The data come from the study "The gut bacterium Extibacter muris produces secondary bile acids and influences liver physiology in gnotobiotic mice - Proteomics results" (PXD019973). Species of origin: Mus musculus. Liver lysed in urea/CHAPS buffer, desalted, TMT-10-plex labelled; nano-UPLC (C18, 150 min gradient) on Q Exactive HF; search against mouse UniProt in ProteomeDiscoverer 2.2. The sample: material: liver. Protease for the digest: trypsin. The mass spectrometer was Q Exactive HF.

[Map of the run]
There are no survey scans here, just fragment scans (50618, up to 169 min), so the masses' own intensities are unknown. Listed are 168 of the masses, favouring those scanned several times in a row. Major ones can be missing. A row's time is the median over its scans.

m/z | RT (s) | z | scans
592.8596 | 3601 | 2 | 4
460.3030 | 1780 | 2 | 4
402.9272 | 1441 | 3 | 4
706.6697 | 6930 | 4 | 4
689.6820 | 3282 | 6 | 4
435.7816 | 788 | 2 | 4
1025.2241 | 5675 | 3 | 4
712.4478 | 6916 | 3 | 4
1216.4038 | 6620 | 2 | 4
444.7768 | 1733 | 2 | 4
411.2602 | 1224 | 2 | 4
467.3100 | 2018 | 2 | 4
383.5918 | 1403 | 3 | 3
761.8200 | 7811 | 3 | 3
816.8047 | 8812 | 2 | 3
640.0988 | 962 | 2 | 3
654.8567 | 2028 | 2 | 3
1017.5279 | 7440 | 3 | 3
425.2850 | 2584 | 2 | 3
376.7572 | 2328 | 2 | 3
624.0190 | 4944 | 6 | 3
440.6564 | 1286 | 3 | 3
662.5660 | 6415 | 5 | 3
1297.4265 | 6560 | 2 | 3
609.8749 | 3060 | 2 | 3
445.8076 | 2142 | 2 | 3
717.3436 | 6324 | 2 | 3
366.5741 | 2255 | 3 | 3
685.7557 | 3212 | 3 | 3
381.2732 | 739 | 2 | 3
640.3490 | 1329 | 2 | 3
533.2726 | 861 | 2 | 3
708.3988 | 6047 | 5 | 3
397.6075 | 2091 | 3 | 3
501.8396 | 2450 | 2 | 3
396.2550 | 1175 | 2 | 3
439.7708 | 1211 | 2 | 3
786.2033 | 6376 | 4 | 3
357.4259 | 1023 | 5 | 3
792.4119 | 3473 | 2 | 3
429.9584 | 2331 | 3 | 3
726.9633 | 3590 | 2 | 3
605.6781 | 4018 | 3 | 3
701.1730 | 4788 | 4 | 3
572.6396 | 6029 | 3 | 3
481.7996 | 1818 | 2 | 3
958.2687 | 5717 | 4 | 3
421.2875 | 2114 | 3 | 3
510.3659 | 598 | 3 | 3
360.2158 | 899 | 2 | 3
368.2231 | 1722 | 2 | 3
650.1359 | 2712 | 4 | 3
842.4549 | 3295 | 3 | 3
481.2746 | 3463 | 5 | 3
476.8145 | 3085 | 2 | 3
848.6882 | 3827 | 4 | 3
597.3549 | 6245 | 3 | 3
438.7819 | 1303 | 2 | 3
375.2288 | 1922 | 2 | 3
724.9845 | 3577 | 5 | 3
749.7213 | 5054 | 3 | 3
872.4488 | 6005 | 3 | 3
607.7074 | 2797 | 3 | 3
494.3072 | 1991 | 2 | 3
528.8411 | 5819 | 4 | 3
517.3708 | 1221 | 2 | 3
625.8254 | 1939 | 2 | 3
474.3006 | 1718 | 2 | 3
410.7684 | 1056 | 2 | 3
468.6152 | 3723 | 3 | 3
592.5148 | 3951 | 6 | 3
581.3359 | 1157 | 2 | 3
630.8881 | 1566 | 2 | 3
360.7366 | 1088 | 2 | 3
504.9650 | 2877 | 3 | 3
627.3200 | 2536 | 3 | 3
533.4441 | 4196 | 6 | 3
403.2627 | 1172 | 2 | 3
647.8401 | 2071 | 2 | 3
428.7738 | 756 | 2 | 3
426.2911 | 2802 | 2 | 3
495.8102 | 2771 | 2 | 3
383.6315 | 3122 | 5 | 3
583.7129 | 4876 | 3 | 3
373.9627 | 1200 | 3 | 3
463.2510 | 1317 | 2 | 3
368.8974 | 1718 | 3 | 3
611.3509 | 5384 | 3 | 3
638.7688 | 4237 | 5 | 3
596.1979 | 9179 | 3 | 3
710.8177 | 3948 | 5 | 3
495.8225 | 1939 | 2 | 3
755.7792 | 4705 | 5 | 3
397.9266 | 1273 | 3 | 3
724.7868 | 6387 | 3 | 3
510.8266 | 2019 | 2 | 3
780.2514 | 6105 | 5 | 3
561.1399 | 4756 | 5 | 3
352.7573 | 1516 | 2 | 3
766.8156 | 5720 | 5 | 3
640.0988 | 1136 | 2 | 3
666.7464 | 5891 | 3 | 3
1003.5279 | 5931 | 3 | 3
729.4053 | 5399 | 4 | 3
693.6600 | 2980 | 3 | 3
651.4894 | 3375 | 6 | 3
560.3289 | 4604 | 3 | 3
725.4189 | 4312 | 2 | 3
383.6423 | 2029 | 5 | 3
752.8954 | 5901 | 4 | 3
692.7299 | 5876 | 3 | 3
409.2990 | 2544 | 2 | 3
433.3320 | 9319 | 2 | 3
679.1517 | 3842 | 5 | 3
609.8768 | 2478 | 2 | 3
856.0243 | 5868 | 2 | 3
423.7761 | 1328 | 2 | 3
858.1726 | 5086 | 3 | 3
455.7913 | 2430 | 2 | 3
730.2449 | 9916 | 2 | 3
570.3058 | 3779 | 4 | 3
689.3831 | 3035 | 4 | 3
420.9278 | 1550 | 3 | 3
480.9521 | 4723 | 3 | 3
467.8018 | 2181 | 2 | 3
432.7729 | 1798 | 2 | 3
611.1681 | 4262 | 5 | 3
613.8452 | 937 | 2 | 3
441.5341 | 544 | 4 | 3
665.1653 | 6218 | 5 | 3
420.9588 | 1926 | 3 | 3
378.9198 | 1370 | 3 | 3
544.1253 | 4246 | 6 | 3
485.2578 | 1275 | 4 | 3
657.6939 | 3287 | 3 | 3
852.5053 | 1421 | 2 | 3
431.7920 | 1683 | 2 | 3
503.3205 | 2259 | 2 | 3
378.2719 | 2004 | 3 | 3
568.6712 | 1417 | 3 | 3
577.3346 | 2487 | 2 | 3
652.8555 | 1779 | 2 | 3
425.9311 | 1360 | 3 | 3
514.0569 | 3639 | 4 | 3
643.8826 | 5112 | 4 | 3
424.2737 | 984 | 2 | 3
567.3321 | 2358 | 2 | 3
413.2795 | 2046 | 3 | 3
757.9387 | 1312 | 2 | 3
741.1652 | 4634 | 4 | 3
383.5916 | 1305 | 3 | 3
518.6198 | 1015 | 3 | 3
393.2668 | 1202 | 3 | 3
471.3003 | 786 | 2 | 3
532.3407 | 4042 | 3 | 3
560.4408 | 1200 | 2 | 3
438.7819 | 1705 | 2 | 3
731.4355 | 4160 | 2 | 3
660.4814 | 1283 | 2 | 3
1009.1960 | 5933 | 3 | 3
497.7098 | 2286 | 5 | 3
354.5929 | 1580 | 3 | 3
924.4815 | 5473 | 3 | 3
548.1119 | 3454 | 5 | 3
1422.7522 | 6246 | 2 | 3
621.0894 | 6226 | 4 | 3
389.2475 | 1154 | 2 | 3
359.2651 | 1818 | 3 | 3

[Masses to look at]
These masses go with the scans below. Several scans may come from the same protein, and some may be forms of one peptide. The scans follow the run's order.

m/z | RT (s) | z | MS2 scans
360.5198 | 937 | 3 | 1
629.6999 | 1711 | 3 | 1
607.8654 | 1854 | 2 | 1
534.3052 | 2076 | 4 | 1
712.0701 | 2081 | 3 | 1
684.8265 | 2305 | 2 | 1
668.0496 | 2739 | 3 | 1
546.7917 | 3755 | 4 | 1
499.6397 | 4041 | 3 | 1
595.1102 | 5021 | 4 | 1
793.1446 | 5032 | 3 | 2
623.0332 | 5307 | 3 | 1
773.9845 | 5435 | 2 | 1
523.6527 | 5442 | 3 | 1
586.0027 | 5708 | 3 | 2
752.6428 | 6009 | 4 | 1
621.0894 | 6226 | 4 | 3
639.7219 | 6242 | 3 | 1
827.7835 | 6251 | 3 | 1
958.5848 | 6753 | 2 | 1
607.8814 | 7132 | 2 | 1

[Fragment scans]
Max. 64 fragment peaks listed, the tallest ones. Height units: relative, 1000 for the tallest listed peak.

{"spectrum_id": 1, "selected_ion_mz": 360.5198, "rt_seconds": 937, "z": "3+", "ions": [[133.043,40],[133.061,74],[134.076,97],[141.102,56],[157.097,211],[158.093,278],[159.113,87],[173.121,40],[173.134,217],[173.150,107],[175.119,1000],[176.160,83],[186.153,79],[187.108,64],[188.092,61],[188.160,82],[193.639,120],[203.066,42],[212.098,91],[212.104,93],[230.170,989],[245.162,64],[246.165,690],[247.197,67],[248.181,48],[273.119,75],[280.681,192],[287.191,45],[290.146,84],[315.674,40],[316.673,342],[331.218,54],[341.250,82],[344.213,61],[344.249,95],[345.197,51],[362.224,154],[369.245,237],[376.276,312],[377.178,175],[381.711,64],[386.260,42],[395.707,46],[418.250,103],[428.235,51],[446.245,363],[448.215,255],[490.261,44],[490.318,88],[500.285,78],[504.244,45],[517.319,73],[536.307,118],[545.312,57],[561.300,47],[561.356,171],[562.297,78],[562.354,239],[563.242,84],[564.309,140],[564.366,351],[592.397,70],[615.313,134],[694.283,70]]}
Likeliest peptide: (tmt)-RMDASDR [99%]
Annotation:
- 158.093: y1-NH3+
- 175.119: y1+
- 193.639: b1++
- 230.170: intact tag
- 273.119: y2-NH3+
- 290.146: y2+
- 316.673: b3++
- 377.178: y3+
- 395.707: b5++
- 448.215: y4+
- 500.285: b2-NH3+
- 563.242: y5+
- 615.313: b3-NH3+
- 694.283: y6+

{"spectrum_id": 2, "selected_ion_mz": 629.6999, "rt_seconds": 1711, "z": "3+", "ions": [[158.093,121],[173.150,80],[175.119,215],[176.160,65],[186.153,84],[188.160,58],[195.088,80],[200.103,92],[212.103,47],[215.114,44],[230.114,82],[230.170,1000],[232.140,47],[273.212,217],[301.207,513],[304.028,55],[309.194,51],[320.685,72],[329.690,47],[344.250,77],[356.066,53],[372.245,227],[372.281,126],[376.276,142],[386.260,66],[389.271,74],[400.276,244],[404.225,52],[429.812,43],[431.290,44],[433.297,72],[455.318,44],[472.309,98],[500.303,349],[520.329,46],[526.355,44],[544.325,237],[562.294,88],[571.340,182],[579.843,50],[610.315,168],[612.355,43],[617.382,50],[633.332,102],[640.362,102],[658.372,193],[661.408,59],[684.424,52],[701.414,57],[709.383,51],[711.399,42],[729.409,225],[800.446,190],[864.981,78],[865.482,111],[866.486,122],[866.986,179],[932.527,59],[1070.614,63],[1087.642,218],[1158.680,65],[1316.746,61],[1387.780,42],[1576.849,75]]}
Likeliest peptide: (tmt)-AAQASAAPK(tmt)AGTATGR [99%]
Annotation:
- 158.093: y1-NH3+
- 175.119: y1+
- 200.103: internal AQ
- 212.103: internal ASA-H2O
- 215.114: y2-NH3+
- 230.114: internal ASA
- 230.170: intact tag
- 232.140: y2+
- 273.212: a1+
- 301.207: b1+
- 344.250: a2+
- 372.245: b2+
- 404.225: y4+
- 455.318: internal PK(tmt)
- 472.309: a3+
- 500.303: b3+
- 526.355: internal APK(tmt)
- 544.325: y9++
- 562.294: y6+
- 571.340: b4+
- 579.843: y10++
- 633.332: y7+
- 640.362: b5-H2O+
- 658.372: b5+
- 684.424: internal PK(tmt)AGT
- 701.414: a6+
- 711.399: b6-H2O+
- 729.409: b6+
- 800.446: b7+
- 1070.614: y9-NH3+
- 1087.642: y9+
- 1158.680: y10+
- 1316.746: y12+
- 1387.780: y13+

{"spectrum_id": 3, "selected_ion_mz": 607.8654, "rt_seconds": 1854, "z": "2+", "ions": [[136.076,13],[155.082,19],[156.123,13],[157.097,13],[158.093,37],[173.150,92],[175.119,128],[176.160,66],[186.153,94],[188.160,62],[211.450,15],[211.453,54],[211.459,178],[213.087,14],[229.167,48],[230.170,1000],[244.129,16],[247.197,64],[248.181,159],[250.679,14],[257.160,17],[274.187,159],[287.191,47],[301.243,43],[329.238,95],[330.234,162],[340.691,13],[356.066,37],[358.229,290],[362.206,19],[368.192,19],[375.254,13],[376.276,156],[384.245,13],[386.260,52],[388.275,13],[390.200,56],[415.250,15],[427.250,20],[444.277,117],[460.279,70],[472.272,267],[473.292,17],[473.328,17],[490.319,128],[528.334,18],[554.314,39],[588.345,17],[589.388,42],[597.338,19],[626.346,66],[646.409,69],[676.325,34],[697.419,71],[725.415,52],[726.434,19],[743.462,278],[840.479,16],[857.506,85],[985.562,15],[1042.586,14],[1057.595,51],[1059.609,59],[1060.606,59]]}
Likeliest peptide: (tmt)-QNPGVNK(tmt) [99%]
Annotation:
- 230.170: intact tag
- 330.234: a1+
- 358.229: b1+
- 368.192: internal NPGV
- 376.276: y1+
- 444.277: a2+
- 472.272: b2+
- 473.292: y2-NH3+
- 490.319: y2+
- 589.388: y3+
- 626.346: b4+
- 646.409: y4+
- 697.419: a5+
- 725.415: b5+
- 726.434: y5-NH3+
- 743.462: y5+
- 840.479: y6-NH3+
- 857.506: y6+

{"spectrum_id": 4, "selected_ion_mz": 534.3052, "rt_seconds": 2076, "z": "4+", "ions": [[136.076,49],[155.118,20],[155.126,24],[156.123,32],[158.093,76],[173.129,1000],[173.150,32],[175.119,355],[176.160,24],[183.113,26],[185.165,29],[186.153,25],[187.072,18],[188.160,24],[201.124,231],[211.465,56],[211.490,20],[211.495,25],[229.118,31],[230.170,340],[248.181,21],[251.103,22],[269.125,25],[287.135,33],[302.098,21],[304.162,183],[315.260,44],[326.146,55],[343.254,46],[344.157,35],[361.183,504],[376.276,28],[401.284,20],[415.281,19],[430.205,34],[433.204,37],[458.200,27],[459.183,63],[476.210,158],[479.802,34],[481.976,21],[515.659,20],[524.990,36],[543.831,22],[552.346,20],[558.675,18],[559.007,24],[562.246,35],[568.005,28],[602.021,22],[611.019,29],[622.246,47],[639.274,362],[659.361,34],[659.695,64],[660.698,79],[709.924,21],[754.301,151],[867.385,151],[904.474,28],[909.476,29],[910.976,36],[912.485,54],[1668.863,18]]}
Likeliest peptide: (tmt)-LK(tmt)EEQK(tmt)EEEER [99%]
Annotation:
- 158.093: y1-NH3+
- 175.119: y1+
- 230.170: intact tag
- 287.135: y2-NH3+
- 304.162: y2+
- 315.260: a1+
- 343.254: b1+
- 415.281: b3++
- 433.204: y3+
- 479.802: b4++
- 481.976: b6+++
- 524.990: b7+++
- 543.831: b5++
- 562.246: y4+
- 568.005: b8+++
- 611.019: b9+++

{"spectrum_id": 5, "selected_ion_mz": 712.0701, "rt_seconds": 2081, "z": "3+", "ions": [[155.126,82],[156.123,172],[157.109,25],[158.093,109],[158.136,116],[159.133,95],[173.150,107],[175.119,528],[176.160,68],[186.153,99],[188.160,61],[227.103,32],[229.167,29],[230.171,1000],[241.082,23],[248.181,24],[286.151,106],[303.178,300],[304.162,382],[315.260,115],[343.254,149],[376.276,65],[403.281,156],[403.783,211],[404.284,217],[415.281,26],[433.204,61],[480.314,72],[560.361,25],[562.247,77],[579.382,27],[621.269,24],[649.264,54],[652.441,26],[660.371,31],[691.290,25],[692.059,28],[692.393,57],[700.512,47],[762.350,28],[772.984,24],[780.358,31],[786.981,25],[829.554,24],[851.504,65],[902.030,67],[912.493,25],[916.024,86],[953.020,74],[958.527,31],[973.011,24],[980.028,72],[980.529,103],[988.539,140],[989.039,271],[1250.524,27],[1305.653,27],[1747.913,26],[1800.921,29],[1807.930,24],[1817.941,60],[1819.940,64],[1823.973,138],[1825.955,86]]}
The same neutral mass as scan 4, in a different charge state and at about the same time. Recurring here: scan 4's b1+, b3++, y1+, y2+, y3+ and y4+.
Likeliest peptide: (tmt)-LK(tmt)EEQK(tmt)EEEER [99%]
Annotation:
- 157.109: y1-H2O+
- 158.093: y1-NH3+
- 175.119: y1+
- 230.171: intact tag
- 286.151: y2-H2O+
- 304.162: y2+
- 315.260: a1+
- 343.254: b1+
- 415.281: b3++
- 433.204: y3+
- 562.247: y4+
- 691.290: y5+
- 700.512: b2+
- 786.981: b7++
- 829.554: b3+
- 851.504: b8++
- 916.024: b9++
- 1305.653: y8+

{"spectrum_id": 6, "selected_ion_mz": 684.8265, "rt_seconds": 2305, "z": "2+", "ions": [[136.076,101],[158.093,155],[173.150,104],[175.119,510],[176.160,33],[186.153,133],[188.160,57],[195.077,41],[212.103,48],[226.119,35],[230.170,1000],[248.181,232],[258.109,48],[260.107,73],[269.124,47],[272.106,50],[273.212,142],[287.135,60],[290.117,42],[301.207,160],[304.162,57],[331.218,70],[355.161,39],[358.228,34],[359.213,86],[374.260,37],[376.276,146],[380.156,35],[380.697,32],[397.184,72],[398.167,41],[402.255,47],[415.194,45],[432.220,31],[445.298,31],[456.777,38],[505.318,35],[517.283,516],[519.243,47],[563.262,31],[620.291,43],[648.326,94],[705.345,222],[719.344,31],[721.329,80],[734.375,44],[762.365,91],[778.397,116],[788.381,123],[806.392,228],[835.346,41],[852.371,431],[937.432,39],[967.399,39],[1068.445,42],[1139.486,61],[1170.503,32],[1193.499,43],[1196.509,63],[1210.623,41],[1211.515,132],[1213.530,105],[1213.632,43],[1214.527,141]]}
Likeliest peptide: (tmt)-ATDMGTMQER [99%]
Annotation:
- 158.093: y1-NH3+
- 175.119: y1+
- 230.170: intact tag
- 258.109: internal QE
- 260.107: internal MQ
- 272.106: internal MGT-H2O
- 273.212: a1+
- 287.135: y2-NH3+
- 290.117: internal MGT
- 301.207: b1+
- 304.162: y2+
- 374.260: a2+
- 402.255: b2+
- 415.194: y3-NH3+
- 432.220: y3+
- 517.283: b3+
- 563.262: y4+
- 648.326: b4+
- 705.345: b5+
- 721.329: y6+
- 778.397: a6+
- 788.381: b6-H2O+
- 806.392: b6+
- 835.346: y7-NH3+
- 852.371: y7+
- 937.432: b7+
- 967.399: y8+
- 1068.445: y9+

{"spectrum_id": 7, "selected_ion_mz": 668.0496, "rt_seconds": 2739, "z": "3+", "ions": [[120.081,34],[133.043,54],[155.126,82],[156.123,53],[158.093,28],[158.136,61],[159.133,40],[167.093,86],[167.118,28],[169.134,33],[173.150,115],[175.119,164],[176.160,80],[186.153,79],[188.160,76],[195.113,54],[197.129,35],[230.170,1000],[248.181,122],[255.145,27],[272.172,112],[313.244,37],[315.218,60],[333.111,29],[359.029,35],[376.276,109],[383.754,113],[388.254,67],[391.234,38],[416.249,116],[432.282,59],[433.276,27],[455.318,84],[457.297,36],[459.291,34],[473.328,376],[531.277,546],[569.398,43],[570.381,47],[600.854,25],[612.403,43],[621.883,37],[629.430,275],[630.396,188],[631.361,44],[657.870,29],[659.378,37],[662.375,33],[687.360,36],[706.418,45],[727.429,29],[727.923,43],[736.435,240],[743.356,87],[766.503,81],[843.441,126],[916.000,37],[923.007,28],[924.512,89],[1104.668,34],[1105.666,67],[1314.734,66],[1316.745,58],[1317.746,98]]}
Likeliest peptide: (tmt)-WDPDK(tmt)TGDK(tmt)PR [99%]
Annotation:
- 158.093: y1-NH3+
- 175.119: y1+
- 230.170: intact tag
- 255.145: y2-NH3+
- 272.172: y2+
- 315.218: y3++
- 388.254: a1+
- 416.249: b1+
- 531.277: b2+
- 612.403: y3-NH3+
- 621.883: y7-NH3++
- 629.430: y3+
- 630.396: y7++
- 631.361: internal DK(tmt)TG
- 662.375: parent-NH3+++
- 687.360: b8++
- 727.429: y4-NH3+
- 727.923: y9-NH3++
- 736.435: y9++
- 743.356: b4+
- 843.441: internal PDK(tmt)TGD

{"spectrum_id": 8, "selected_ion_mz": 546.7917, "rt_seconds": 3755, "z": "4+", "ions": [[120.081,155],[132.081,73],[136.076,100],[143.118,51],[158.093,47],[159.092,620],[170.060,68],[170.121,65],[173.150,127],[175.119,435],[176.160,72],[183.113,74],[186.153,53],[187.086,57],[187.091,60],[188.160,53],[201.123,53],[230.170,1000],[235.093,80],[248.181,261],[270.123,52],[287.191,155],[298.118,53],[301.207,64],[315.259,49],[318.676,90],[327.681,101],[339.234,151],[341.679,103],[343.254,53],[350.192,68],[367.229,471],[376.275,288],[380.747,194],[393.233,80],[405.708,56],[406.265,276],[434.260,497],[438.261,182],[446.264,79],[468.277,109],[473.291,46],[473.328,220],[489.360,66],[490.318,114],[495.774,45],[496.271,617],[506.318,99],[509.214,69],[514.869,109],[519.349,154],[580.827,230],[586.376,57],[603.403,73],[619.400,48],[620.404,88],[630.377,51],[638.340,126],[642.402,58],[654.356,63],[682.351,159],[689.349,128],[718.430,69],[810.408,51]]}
Likeliest peptide: (tmt)-HEWQVN(deam)GLDDIK(tmt)DR [99%]
Annotation:
- 158.093: y1-NH3+
- 159.092: immonium W
- 175.119: y1+
- 230.170: intact tag
- 339.234: a1+
- 341.679: b3++
- 367.229: b1+
- 380.747: y4++
- 405.708: b4++
- 438.261: y5++
- 468.277: a2+
- 495.774: y6++
- 496.271: b2+
- 580.827: y8++
- 586.376: internal DIK(tmt)
- 630.377: y3-NH3+
- 638.340: y9++
- 654.356: a3+
- 682.351: b3+
- 810.408: b4+

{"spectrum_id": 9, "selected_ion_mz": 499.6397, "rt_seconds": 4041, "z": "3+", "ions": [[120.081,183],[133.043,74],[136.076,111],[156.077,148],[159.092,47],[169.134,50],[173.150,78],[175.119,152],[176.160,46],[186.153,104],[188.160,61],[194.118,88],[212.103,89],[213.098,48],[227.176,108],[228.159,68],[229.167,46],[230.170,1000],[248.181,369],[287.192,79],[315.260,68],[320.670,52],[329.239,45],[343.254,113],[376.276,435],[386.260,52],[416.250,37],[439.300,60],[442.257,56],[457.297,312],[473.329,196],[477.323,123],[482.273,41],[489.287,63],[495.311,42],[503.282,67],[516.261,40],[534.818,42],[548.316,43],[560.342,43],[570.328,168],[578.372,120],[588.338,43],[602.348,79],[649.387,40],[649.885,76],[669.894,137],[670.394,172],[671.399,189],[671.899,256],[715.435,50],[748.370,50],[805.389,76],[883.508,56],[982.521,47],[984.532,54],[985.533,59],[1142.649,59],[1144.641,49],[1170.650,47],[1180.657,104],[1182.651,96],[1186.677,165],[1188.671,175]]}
Likeliest peptide: no peptide assigned

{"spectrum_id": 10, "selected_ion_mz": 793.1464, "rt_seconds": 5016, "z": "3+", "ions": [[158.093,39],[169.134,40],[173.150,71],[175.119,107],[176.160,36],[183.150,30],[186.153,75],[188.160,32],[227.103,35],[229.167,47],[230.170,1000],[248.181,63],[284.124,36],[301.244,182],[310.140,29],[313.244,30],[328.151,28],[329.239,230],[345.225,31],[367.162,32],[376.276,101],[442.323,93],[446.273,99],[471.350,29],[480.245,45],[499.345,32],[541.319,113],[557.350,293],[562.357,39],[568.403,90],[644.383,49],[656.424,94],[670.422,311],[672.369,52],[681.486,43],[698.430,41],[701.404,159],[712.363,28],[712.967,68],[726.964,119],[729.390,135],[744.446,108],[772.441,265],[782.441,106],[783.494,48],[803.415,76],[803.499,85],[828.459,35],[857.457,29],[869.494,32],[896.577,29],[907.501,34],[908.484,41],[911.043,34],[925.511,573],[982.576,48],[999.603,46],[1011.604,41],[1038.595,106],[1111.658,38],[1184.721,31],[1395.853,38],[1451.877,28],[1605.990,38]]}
Likeliest peptide: (tmt)-VLDSGAPIK(tmt)IPVGPETLGR [99%]
Annotation:
- 158.093: y1-NH3+
- 175.119: y1+
- 227.103: internal PE
- 230.170: intact tag
- 284.124: internal GPE
- 301.244: a1+
- 310.140: internal PET-H2O
- 328.151: internal PET
- 329.239: b1+
- 345.225: y3+
- 442.323: b2+
- 446.273: y4+
- 471.350: internal IK(tmt)
- 480.245: internal PVGPE
- 557.350: b3+
- 568.403: internal PIK(tmt)
- 644.383: b4+
- 670.422: b9++
- 672.369: y6+
- 681.486: internal PIK(tmt)I
- 698.430: y11++
- 701.404: b5+
- 712.363: y7-NH3+
- 726.964: b10++
- 729.390: y7+
- 744.446: a6+
- 772.441: b6+
- 803.499: y13++
- 828.459: y8+
- 869.494: b7+
- 907.501: y9-H2O+
- 908.484: y9-NH3+
- 911.043: y16++
- 925.511: y9+
- 982.576: b8+
- 1038.595: y10+
- 1395.853: y11+
- 1605.990: y13+

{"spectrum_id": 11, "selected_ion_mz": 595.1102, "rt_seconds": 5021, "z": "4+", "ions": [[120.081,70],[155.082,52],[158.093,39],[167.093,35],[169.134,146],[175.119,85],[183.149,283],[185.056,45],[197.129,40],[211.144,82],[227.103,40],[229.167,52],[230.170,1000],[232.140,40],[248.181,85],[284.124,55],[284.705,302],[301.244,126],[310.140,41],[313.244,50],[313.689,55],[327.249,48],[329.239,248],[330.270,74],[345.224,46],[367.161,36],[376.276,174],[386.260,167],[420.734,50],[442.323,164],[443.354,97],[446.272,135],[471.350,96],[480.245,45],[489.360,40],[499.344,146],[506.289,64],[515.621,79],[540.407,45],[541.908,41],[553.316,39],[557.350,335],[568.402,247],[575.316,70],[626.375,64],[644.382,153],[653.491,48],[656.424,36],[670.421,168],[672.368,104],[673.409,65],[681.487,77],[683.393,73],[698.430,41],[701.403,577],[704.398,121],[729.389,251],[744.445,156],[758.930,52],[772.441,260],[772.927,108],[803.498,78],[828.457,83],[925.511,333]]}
The same neutral mass as scan 10, at another charge and at about the same time. The peaks in common include that scan's y3+, y4+, y6+, y7+, y8+, y9+, y11++ and y13++.
Likeliest peptide: (tmt)-VLDSGAPIK(tmt)IPVGPETLGR [99%]
Annotation:
- 155.082: internal GP
- 158.093: y1-NH3+
- 169.134: internal PV-CO
- 175.119: y1+
- 183.149: internal PI-CO
- 197.129: internal PV
- 211.144: internal PI
- 227.103: internal PE
- 230.170: intact tag
- 232.140: y2+
- 284.124: internal GPE
- 301.244: a1+
- 329.239: b1+
- 345.224: y3+
- 442.323: b2+
- 443.354: internal IK(tmt)-CO
- 446.272: y4+
- 471.350: internal IK(tmt)
- 480.245: internal PVGPE
- 557.350: b3+
- 568.402: internal PIK(tmt)
- 575.316: y5+
- 626.375: b4-H2O+
- 644.382: b4+
- 670.421: b9++
- 672.368: y6+
- 673.409: a5+
- 681.487: internal PIK(tmt)I
- 683.393: b5-H2O+
- 698.430: y11++
- 701.403: b5+
- 729.389: y7+
- 744.445: a6+
- 772.441: b6+
- 803.498: y13++
- 828.457: y8+
- 925.511: y9+

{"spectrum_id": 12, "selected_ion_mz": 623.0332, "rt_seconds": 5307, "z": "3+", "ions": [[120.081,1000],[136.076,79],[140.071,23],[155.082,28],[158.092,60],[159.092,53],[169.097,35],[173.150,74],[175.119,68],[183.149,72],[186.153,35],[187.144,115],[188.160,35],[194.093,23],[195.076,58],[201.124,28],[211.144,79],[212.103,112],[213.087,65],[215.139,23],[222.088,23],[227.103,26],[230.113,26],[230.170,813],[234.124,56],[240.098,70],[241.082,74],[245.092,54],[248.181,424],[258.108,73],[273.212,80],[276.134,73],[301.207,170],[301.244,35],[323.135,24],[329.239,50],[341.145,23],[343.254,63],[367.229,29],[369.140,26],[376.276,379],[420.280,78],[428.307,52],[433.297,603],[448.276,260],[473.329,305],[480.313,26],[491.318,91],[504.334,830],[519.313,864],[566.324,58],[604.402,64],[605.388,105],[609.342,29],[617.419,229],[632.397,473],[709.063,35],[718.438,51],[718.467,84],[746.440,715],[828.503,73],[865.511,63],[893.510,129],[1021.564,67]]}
Likeliest peptide: (tmt)-AFALNFQQTIAGK(tmt) [99%]
Annotation:
- 120.081: immonium F
- 187.144: internal TI-CO
- 212.103: internal QT-H2O
- 215.139: internal TI
- 230.113: internal QT
- 230.170: intact tag
- 273.212: a1+
- 276.134: internal FQ
- 301.207: b1+
- 376.276: y1+
- 420.280: a2+
- 433.297: y2+
- 448.276: b2+
- 491.318: a3+
- 504.334: y3+
- 519.313: b3+
- 604.402: a4+
- 609.342: y9-H2O++
- 617.419: y4+
- 632.397: b4+
- 718.467: y5+
- 746.440: b5+
- 865.511: a6+
- 893.510: b6+
- 1021.564: b7+

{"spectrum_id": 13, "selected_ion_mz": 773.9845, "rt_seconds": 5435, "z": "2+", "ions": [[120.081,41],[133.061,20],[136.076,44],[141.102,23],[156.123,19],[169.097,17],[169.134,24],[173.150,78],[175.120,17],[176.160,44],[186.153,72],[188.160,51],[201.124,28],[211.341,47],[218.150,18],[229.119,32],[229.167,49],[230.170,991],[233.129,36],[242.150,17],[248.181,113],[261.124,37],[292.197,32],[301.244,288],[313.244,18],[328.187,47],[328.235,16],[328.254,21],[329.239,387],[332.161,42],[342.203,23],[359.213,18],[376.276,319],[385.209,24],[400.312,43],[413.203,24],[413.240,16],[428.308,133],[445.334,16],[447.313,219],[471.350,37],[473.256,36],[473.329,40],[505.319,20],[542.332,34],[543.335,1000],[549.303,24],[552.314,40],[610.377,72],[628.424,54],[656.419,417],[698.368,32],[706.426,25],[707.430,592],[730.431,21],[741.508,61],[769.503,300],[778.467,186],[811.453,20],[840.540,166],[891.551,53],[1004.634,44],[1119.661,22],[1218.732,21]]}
Likeliest peptide: (tmt)-VVDLLAPYAK(tmt) [99%]
Annotation:
- 136.076: immonium Y
- 141.102: internal AP-CO
- 169.097: internal AP
- 201.124: internal DL-CO
- 229.119: internal DL
- 230.170: intact tag
- 233.129: internal PY-CO
- 261.124: internal PY
- 301.244: a1+
- 328.187: internal VDL
- 329.239: b1+
- 332.161: internal APY
- 342.203: internal DLL
- 376.276: y1+
- 400.312: a2+
- 413.240: internal DLLA
- 428.308: b2+
- 447.313: y2+
- 543.335: b3+
- 610.377: y3+
- 628.424: a4+
- 656.419: b4+
- 707.430: y4+
- 741.508: a5+
- 769.503: b5+
- 778.467: y5+
- 840.540: b6+
- 891.551: y6+
- 1004.634: y7+
- 1119.661: y8+
- 1218.732: y9+

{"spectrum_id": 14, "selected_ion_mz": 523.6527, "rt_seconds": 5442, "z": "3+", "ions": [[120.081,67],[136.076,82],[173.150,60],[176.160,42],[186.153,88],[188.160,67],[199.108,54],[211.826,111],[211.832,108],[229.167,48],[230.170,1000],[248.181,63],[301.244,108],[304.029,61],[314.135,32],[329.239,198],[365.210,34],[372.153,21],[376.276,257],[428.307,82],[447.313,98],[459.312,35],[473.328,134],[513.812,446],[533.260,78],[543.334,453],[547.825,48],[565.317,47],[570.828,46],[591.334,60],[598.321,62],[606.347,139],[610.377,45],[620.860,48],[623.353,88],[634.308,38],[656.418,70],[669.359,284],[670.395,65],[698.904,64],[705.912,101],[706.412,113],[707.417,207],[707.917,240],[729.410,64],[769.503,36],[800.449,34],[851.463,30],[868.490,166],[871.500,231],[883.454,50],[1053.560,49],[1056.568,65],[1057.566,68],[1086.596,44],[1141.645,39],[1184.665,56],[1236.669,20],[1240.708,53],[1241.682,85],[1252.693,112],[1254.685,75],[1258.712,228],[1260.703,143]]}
Likeliest peptide: unknown

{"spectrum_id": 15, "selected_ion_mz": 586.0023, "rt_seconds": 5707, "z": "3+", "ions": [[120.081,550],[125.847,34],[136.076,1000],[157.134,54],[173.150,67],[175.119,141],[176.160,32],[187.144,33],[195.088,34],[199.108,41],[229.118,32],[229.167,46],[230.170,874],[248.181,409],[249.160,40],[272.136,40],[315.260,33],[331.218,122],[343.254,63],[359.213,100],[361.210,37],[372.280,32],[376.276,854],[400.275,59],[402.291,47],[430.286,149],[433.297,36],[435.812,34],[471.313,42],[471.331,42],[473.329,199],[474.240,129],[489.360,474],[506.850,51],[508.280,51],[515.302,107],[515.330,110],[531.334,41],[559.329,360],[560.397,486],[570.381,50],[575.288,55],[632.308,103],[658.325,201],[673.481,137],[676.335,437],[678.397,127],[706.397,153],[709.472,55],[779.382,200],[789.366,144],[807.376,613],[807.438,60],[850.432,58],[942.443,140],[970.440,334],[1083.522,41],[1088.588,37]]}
Likeliest peptide: (tmt)-EDTTMYLLALK(tmt) [99%]
Annotation:
- 136.076: immonium Y
- 230.170: intact tag
- 331.218: a1+
- 359.213: b1+
- 376.276: y1+
- 474.240: b2+
- 489.360: y2+
- 560.397: y3+
- 575.288: b3+
- 658.325: b4-H2O+
- 673.481: y4+
- 676.335: b4+
- 779.382: a5+
- 789.366: b5-H2O+
- 807.376: b5+
- 942.443: a6+
- 970.440: b6+
- 1083.522: b7+

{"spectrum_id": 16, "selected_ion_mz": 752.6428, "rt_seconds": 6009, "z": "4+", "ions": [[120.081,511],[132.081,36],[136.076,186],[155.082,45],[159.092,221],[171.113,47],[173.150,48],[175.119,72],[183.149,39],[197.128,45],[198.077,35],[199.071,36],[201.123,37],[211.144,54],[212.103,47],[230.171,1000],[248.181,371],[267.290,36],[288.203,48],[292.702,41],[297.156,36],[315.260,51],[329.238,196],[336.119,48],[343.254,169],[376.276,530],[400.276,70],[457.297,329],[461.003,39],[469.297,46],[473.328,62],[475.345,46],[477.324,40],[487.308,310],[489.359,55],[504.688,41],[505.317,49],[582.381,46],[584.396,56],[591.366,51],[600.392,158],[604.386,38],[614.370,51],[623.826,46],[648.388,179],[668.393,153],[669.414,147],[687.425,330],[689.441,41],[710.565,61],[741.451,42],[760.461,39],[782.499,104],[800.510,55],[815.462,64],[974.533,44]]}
Likeliest peptide: unknown

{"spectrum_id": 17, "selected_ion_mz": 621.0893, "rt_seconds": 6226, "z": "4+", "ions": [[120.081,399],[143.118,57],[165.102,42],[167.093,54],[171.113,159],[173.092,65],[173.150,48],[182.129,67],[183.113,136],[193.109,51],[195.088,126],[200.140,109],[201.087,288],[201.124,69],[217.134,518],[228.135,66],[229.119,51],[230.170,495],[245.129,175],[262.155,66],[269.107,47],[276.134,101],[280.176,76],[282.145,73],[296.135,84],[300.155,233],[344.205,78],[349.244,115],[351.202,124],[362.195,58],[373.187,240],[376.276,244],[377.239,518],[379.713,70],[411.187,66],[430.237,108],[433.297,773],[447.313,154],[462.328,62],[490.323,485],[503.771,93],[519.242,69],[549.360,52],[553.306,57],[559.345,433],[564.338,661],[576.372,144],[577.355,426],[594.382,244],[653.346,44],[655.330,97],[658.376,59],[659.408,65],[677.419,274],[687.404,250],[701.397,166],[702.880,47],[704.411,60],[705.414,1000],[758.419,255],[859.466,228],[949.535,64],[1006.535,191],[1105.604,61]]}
Likeliest peptide: (tmt)-FLSQPFQVAEVFTGHMGK(tmt) [99%]
Annotation:
- 120.081: immonium F
- 143.118: internal VA-CO
- 167.093: internal GH-CO
- 171.113: internal VA
- 173.092: internal AE-CO
- 183.113: internal LS-H2O
- 195.088: internal GH
- 200.140: internal QV-CO
- 201.087: internal AE
- 201.124: internal LS
- 217.134: internal PF-CO
- 228.135: internal QV
- 229.119: internal EV
- 230.170: intact tag
- 245.129: internal PF
- 269.107: internal HM
- 276.134: internal FQ
- 282.145: internal VAE-H2O
- 296.135: internal TGH
- 300.155: internal VAE
- 349.244: a1+
- 351.202: y4++
- 373.187: internal QPF
- 376.276: y1+
- 377.239: b1+
- 379.713: y5++
- 430.237: y6++
- 433.297: y2+
- 462.328: a2+
- 490.323: b2+
- 503.771: y7++
- 549.360: a3+
- 553.306: y8++
- 559.345: b3-H2O+
- 564.338: y3+
- 577.355: b3+
- 653.346: y10++
- 677.419: a4+
- 687.404: b4-H2O+
- 701.397: y4+
- 702.880: y11++
- 705.414: b4+
- 758.419: y5+
- 859.466: y6+
- 949.535: b6+
- 1006.535: y7+
- 1105.604: y8+

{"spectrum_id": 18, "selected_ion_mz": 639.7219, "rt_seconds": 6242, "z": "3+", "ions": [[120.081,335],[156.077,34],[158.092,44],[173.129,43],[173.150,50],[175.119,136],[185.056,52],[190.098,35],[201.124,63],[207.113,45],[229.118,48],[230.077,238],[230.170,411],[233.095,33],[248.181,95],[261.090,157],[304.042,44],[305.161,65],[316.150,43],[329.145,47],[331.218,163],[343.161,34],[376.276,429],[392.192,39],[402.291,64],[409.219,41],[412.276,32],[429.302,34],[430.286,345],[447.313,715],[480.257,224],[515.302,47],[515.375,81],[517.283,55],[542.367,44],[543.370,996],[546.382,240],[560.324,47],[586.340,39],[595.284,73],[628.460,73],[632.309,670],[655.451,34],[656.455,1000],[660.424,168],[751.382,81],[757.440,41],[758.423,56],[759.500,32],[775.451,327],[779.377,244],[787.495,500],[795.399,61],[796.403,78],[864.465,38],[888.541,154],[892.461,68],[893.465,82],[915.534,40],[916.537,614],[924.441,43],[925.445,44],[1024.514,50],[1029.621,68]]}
Likeliest peptide: (tmt)-TVLIMELIN(deam)NVAK(tmt) [98%]
Annotation:
- 201.124: internal IN(deam)-CO
- 229.118: internal IN(deam)
- 230.077: internal N(deam)N
- 230.170: intact tag
- 233.095: internal ME-CO
- 261.090: internal ME
- 329.145: internal N(deam)NV
- 331.218: b1+
- 343.161: internal IN(deam)N
- 376.276: y1+
- 402.291: a2+
- 412.276: b2-H2O+
- 429.302: y2-H2O+
- 430.286: b2+
- 447.313: y2+
- 515.375: a3+
- 543.370: b3+
- 546.382: y3+
- 628.460: a4+
- 656.455: b4+
- 660.424: y4+
- 758.423: y5-NH3+
- 759.500: a5+
- 775.451: y5+
- 787.495: b5+
- 888.541: y6+
- 916.537: b6+
- 1029.621: b7+

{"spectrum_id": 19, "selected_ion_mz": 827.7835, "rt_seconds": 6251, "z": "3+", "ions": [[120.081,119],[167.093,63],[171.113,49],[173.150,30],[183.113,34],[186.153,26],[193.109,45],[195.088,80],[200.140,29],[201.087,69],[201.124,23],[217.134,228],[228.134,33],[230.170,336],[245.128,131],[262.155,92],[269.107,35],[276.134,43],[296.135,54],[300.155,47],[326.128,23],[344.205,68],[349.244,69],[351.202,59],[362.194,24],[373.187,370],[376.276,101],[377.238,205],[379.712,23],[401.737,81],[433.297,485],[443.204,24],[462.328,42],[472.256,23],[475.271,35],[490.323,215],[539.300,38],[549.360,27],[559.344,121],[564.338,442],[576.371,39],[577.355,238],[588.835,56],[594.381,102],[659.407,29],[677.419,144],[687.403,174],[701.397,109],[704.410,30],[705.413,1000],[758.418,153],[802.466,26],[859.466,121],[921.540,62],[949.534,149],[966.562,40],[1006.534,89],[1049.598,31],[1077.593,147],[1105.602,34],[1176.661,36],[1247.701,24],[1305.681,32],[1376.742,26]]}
Same neutral mass as scan 17, at another charge and at about the same time. Recurring here: scan 17's y3+, y4+, y4++, y5+, y5++, y6+, y7+ and y8+.
Likeliest peptide: (tmt)-FLSQPFQVAEVFTGHMGK(tmt) [99%]
Annotation:
- 120.081: immonium F
- 167.093: internal GH-CO
- 171.113: internal VA
- 183.113: internal LS-H2O
- 195.088: internal GH
- 200.140: internal QV-CO
- 201.087: internal AE
- 201.124: internal LS
- 217.134: internal PF-CO
- 228.134: internal QV
- 230.170: intact tag
- 245.128: internal PF
- 269.107: internal HM
- 276.134: internal FQ
- 296.135: internal TGH
- 300.155: internal VAE
- 326.128: internal GHM
- 349.244: a1+
- 351.202: y4++
- 373.187: internal QPF
- 376.276: y1+
- 377.238: b1+
- 379.712: y5++
- 433.297: y2+
- 443.204: internal FTGH
- 462.328: a2+
- 472.256: internal PFQV
- 490.323: b2+
- 549.360: a3+
- 559.344: b3-H2O+
- 564.338: y3+
- 577.355: b3+
- 677.419: a4+
- 687.403: b4-H2O+
- 701.397: y4+
- 705.413: b4+
- 758.418: y5+
- 802.466: b5+
- 859.466: y6+
- 921.540: a6+
- 949.534: b6+
- 1006.534: y7+
- 1049.598: a7+
- 1077.593: b7+
- 1105.602: y8+
- 1176.661: b8+
- 1247.701: b9+
- 1305.681: y10+
- 1376.742: b10+

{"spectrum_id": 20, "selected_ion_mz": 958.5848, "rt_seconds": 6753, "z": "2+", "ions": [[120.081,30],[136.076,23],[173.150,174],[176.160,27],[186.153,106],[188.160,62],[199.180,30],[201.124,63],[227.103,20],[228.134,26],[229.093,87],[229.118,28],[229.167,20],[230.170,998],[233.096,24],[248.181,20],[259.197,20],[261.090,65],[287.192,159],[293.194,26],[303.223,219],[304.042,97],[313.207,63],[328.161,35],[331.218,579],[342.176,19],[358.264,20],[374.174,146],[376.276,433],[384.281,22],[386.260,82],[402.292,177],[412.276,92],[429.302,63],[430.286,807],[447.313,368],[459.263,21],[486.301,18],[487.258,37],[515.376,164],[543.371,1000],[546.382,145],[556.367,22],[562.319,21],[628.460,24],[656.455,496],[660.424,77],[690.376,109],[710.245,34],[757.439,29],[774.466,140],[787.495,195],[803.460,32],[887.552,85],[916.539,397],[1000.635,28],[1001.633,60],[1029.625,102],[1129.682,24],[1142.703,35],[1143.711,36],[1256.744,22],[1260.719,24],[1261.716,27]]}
Compared with scan 18, the neutral mass is about 0.99 Da lighter. Shared peaks include scan 18's b4+, b5+, b6+, b7+, y1+, y2+, y3+ and y4+. Shifted by that mass: scan 18's y5+ to 774.466, y6+ to 887.552.
Likeliest peptide: (tmt)-TVLIMELINNVAK(tmt) [99%]
Annotation:
- 228.134: internal IN
- 229.093: internal NN
- 230.170: intact tag
- 233.096: internal ME-CO
- 261.090: internal ME
- 303.223: a1+
- 328.161: internal NNV
- 331.218: b1+
- 342.176: internal INN
- 358.264: y1-H2O+
- 374.174: internal IME
- 376.276: y1+
- 402.292: a2+
- 412.276: b2-H2O+
- 429.302: y2-H2O+
- 430.286: b2+
- 447.313: y2+
- 487.258: internal LIME
- 515.376: a3+
- 543.371: b3+
- 546.382: y3+
- 628.460: a4+
- 656.455: b4+
- 660.424: y4+
- 757.439: y5-NH3+
- 774.466: y5+
- 787.495: b5+
- 887.552: y6+
- 916.539: b6+
- 1000.635: y7+
- 1001.633: a7+
- 1029.625: b7+
- 1129.682: y8+
- 1142.703: b8+
- 1143.711: b8+ isotope
- 1256.744: b9+
- 1260.719: y9+
- 1261.716: y9+ isotope

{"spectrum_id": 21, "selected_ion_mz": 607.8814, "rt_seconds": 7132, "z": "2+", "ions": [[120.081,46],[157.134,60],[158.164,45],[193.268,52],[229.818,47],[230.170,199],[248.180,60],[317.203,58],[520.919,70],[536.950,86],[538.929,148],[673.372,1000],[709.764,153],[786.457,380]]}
Likeliest peptide: (tmt)-SLQDIIAIL [55%]
Annotation:
- 230.170: intact tag
- 317.203: b1+
- 673.372: b4+
- 786.457: b5+

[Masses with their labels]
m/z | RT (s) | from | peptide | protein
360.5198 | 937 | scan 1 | (tmt)-RMDASDR | Aldh2
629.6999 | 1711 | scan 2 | (tmt)-AAQASAAPK(tmt)AGTATGR | Atp5f1b
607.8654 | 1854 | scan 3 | (tmt)-QNPGVNK(tmt) | Sec16a
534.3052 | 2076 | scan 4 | (tmt)-LK(tmt)EEQK(tmt)EEEER | Ddrgk1
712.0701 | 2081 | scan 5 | (tmt)-LK(tmt)EEQK(tmt)EEEER | Ddrgk1
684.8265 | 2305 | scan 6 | (tmt)-ATDMGTMQER | Atp5f1b
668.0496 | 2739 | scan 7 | (tmt)-WDPDK(tmt)TGDK(tmt)PR | Sdhb
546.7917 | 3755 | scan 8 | (tmt)-HEWQVN(deam)GLDDIK(tmt)DR | Cfl2
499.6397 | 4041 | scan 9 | not assigned | -
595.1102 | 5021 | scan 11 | (tmt)-VLDSGAPIK(tmt)IPVGPETLGR | Atp5f1b
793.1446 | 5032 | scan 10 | (tmt)-VLDSGAPIK(tmt)IPVGPETLGR | Atp5f1b
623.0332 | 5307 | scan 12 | (tmt)-AFALNFQQTIAGK(tmt) | Mttp
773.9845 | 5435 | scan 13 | (tmt)-VVDLLAPYAK(tmt) | Atp5f1b
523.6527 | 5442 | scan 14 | not assigned | -
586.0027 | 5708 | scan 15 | (tmt)-EDTTMYLLALK(tmt) | Mttp
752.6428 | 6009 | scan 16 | not assigned | -
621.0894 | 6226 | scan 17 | (tmt)-FLSQPFQVAEVFTGHMGK(tmt) | Atp5f1b
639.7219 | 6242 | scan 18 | (tmt)-TVLIMELIN(deam)NVAK(tmt) | Atp5f1b
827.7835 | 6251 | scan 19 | (tmt)-FLSQPFQVAEVFTGHMGK(tmt) | Atp5f1b
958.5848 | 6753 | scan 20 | (tmt)-TVLIMELINNVAK(tmt) | Atp5f1b
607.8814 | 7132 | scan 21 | (tmt)-SLQDIIAIL (uncertain) | Atp5f1b, if the peptide is right

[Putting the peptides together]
- Scans 2, 6, 10, 11, 13, 17, 18, 19 and 20: 6 peptides of ATP synthase F(1) complex catalytic subunit beta, mitochondrial (Atp5f1b, P56480). These scans cover residues 47-62, 125-143, 189-198, 213-225, 336-345 and 463-480 of its 529 residues. Scan 21 may belong here too.
- Scans 12 and 15: 2 peptides of Microsomal triglyceride transfer protein large subunit (Mttp, O08601). These scans cover residues 237-249 and 468-478 of its 894 residues.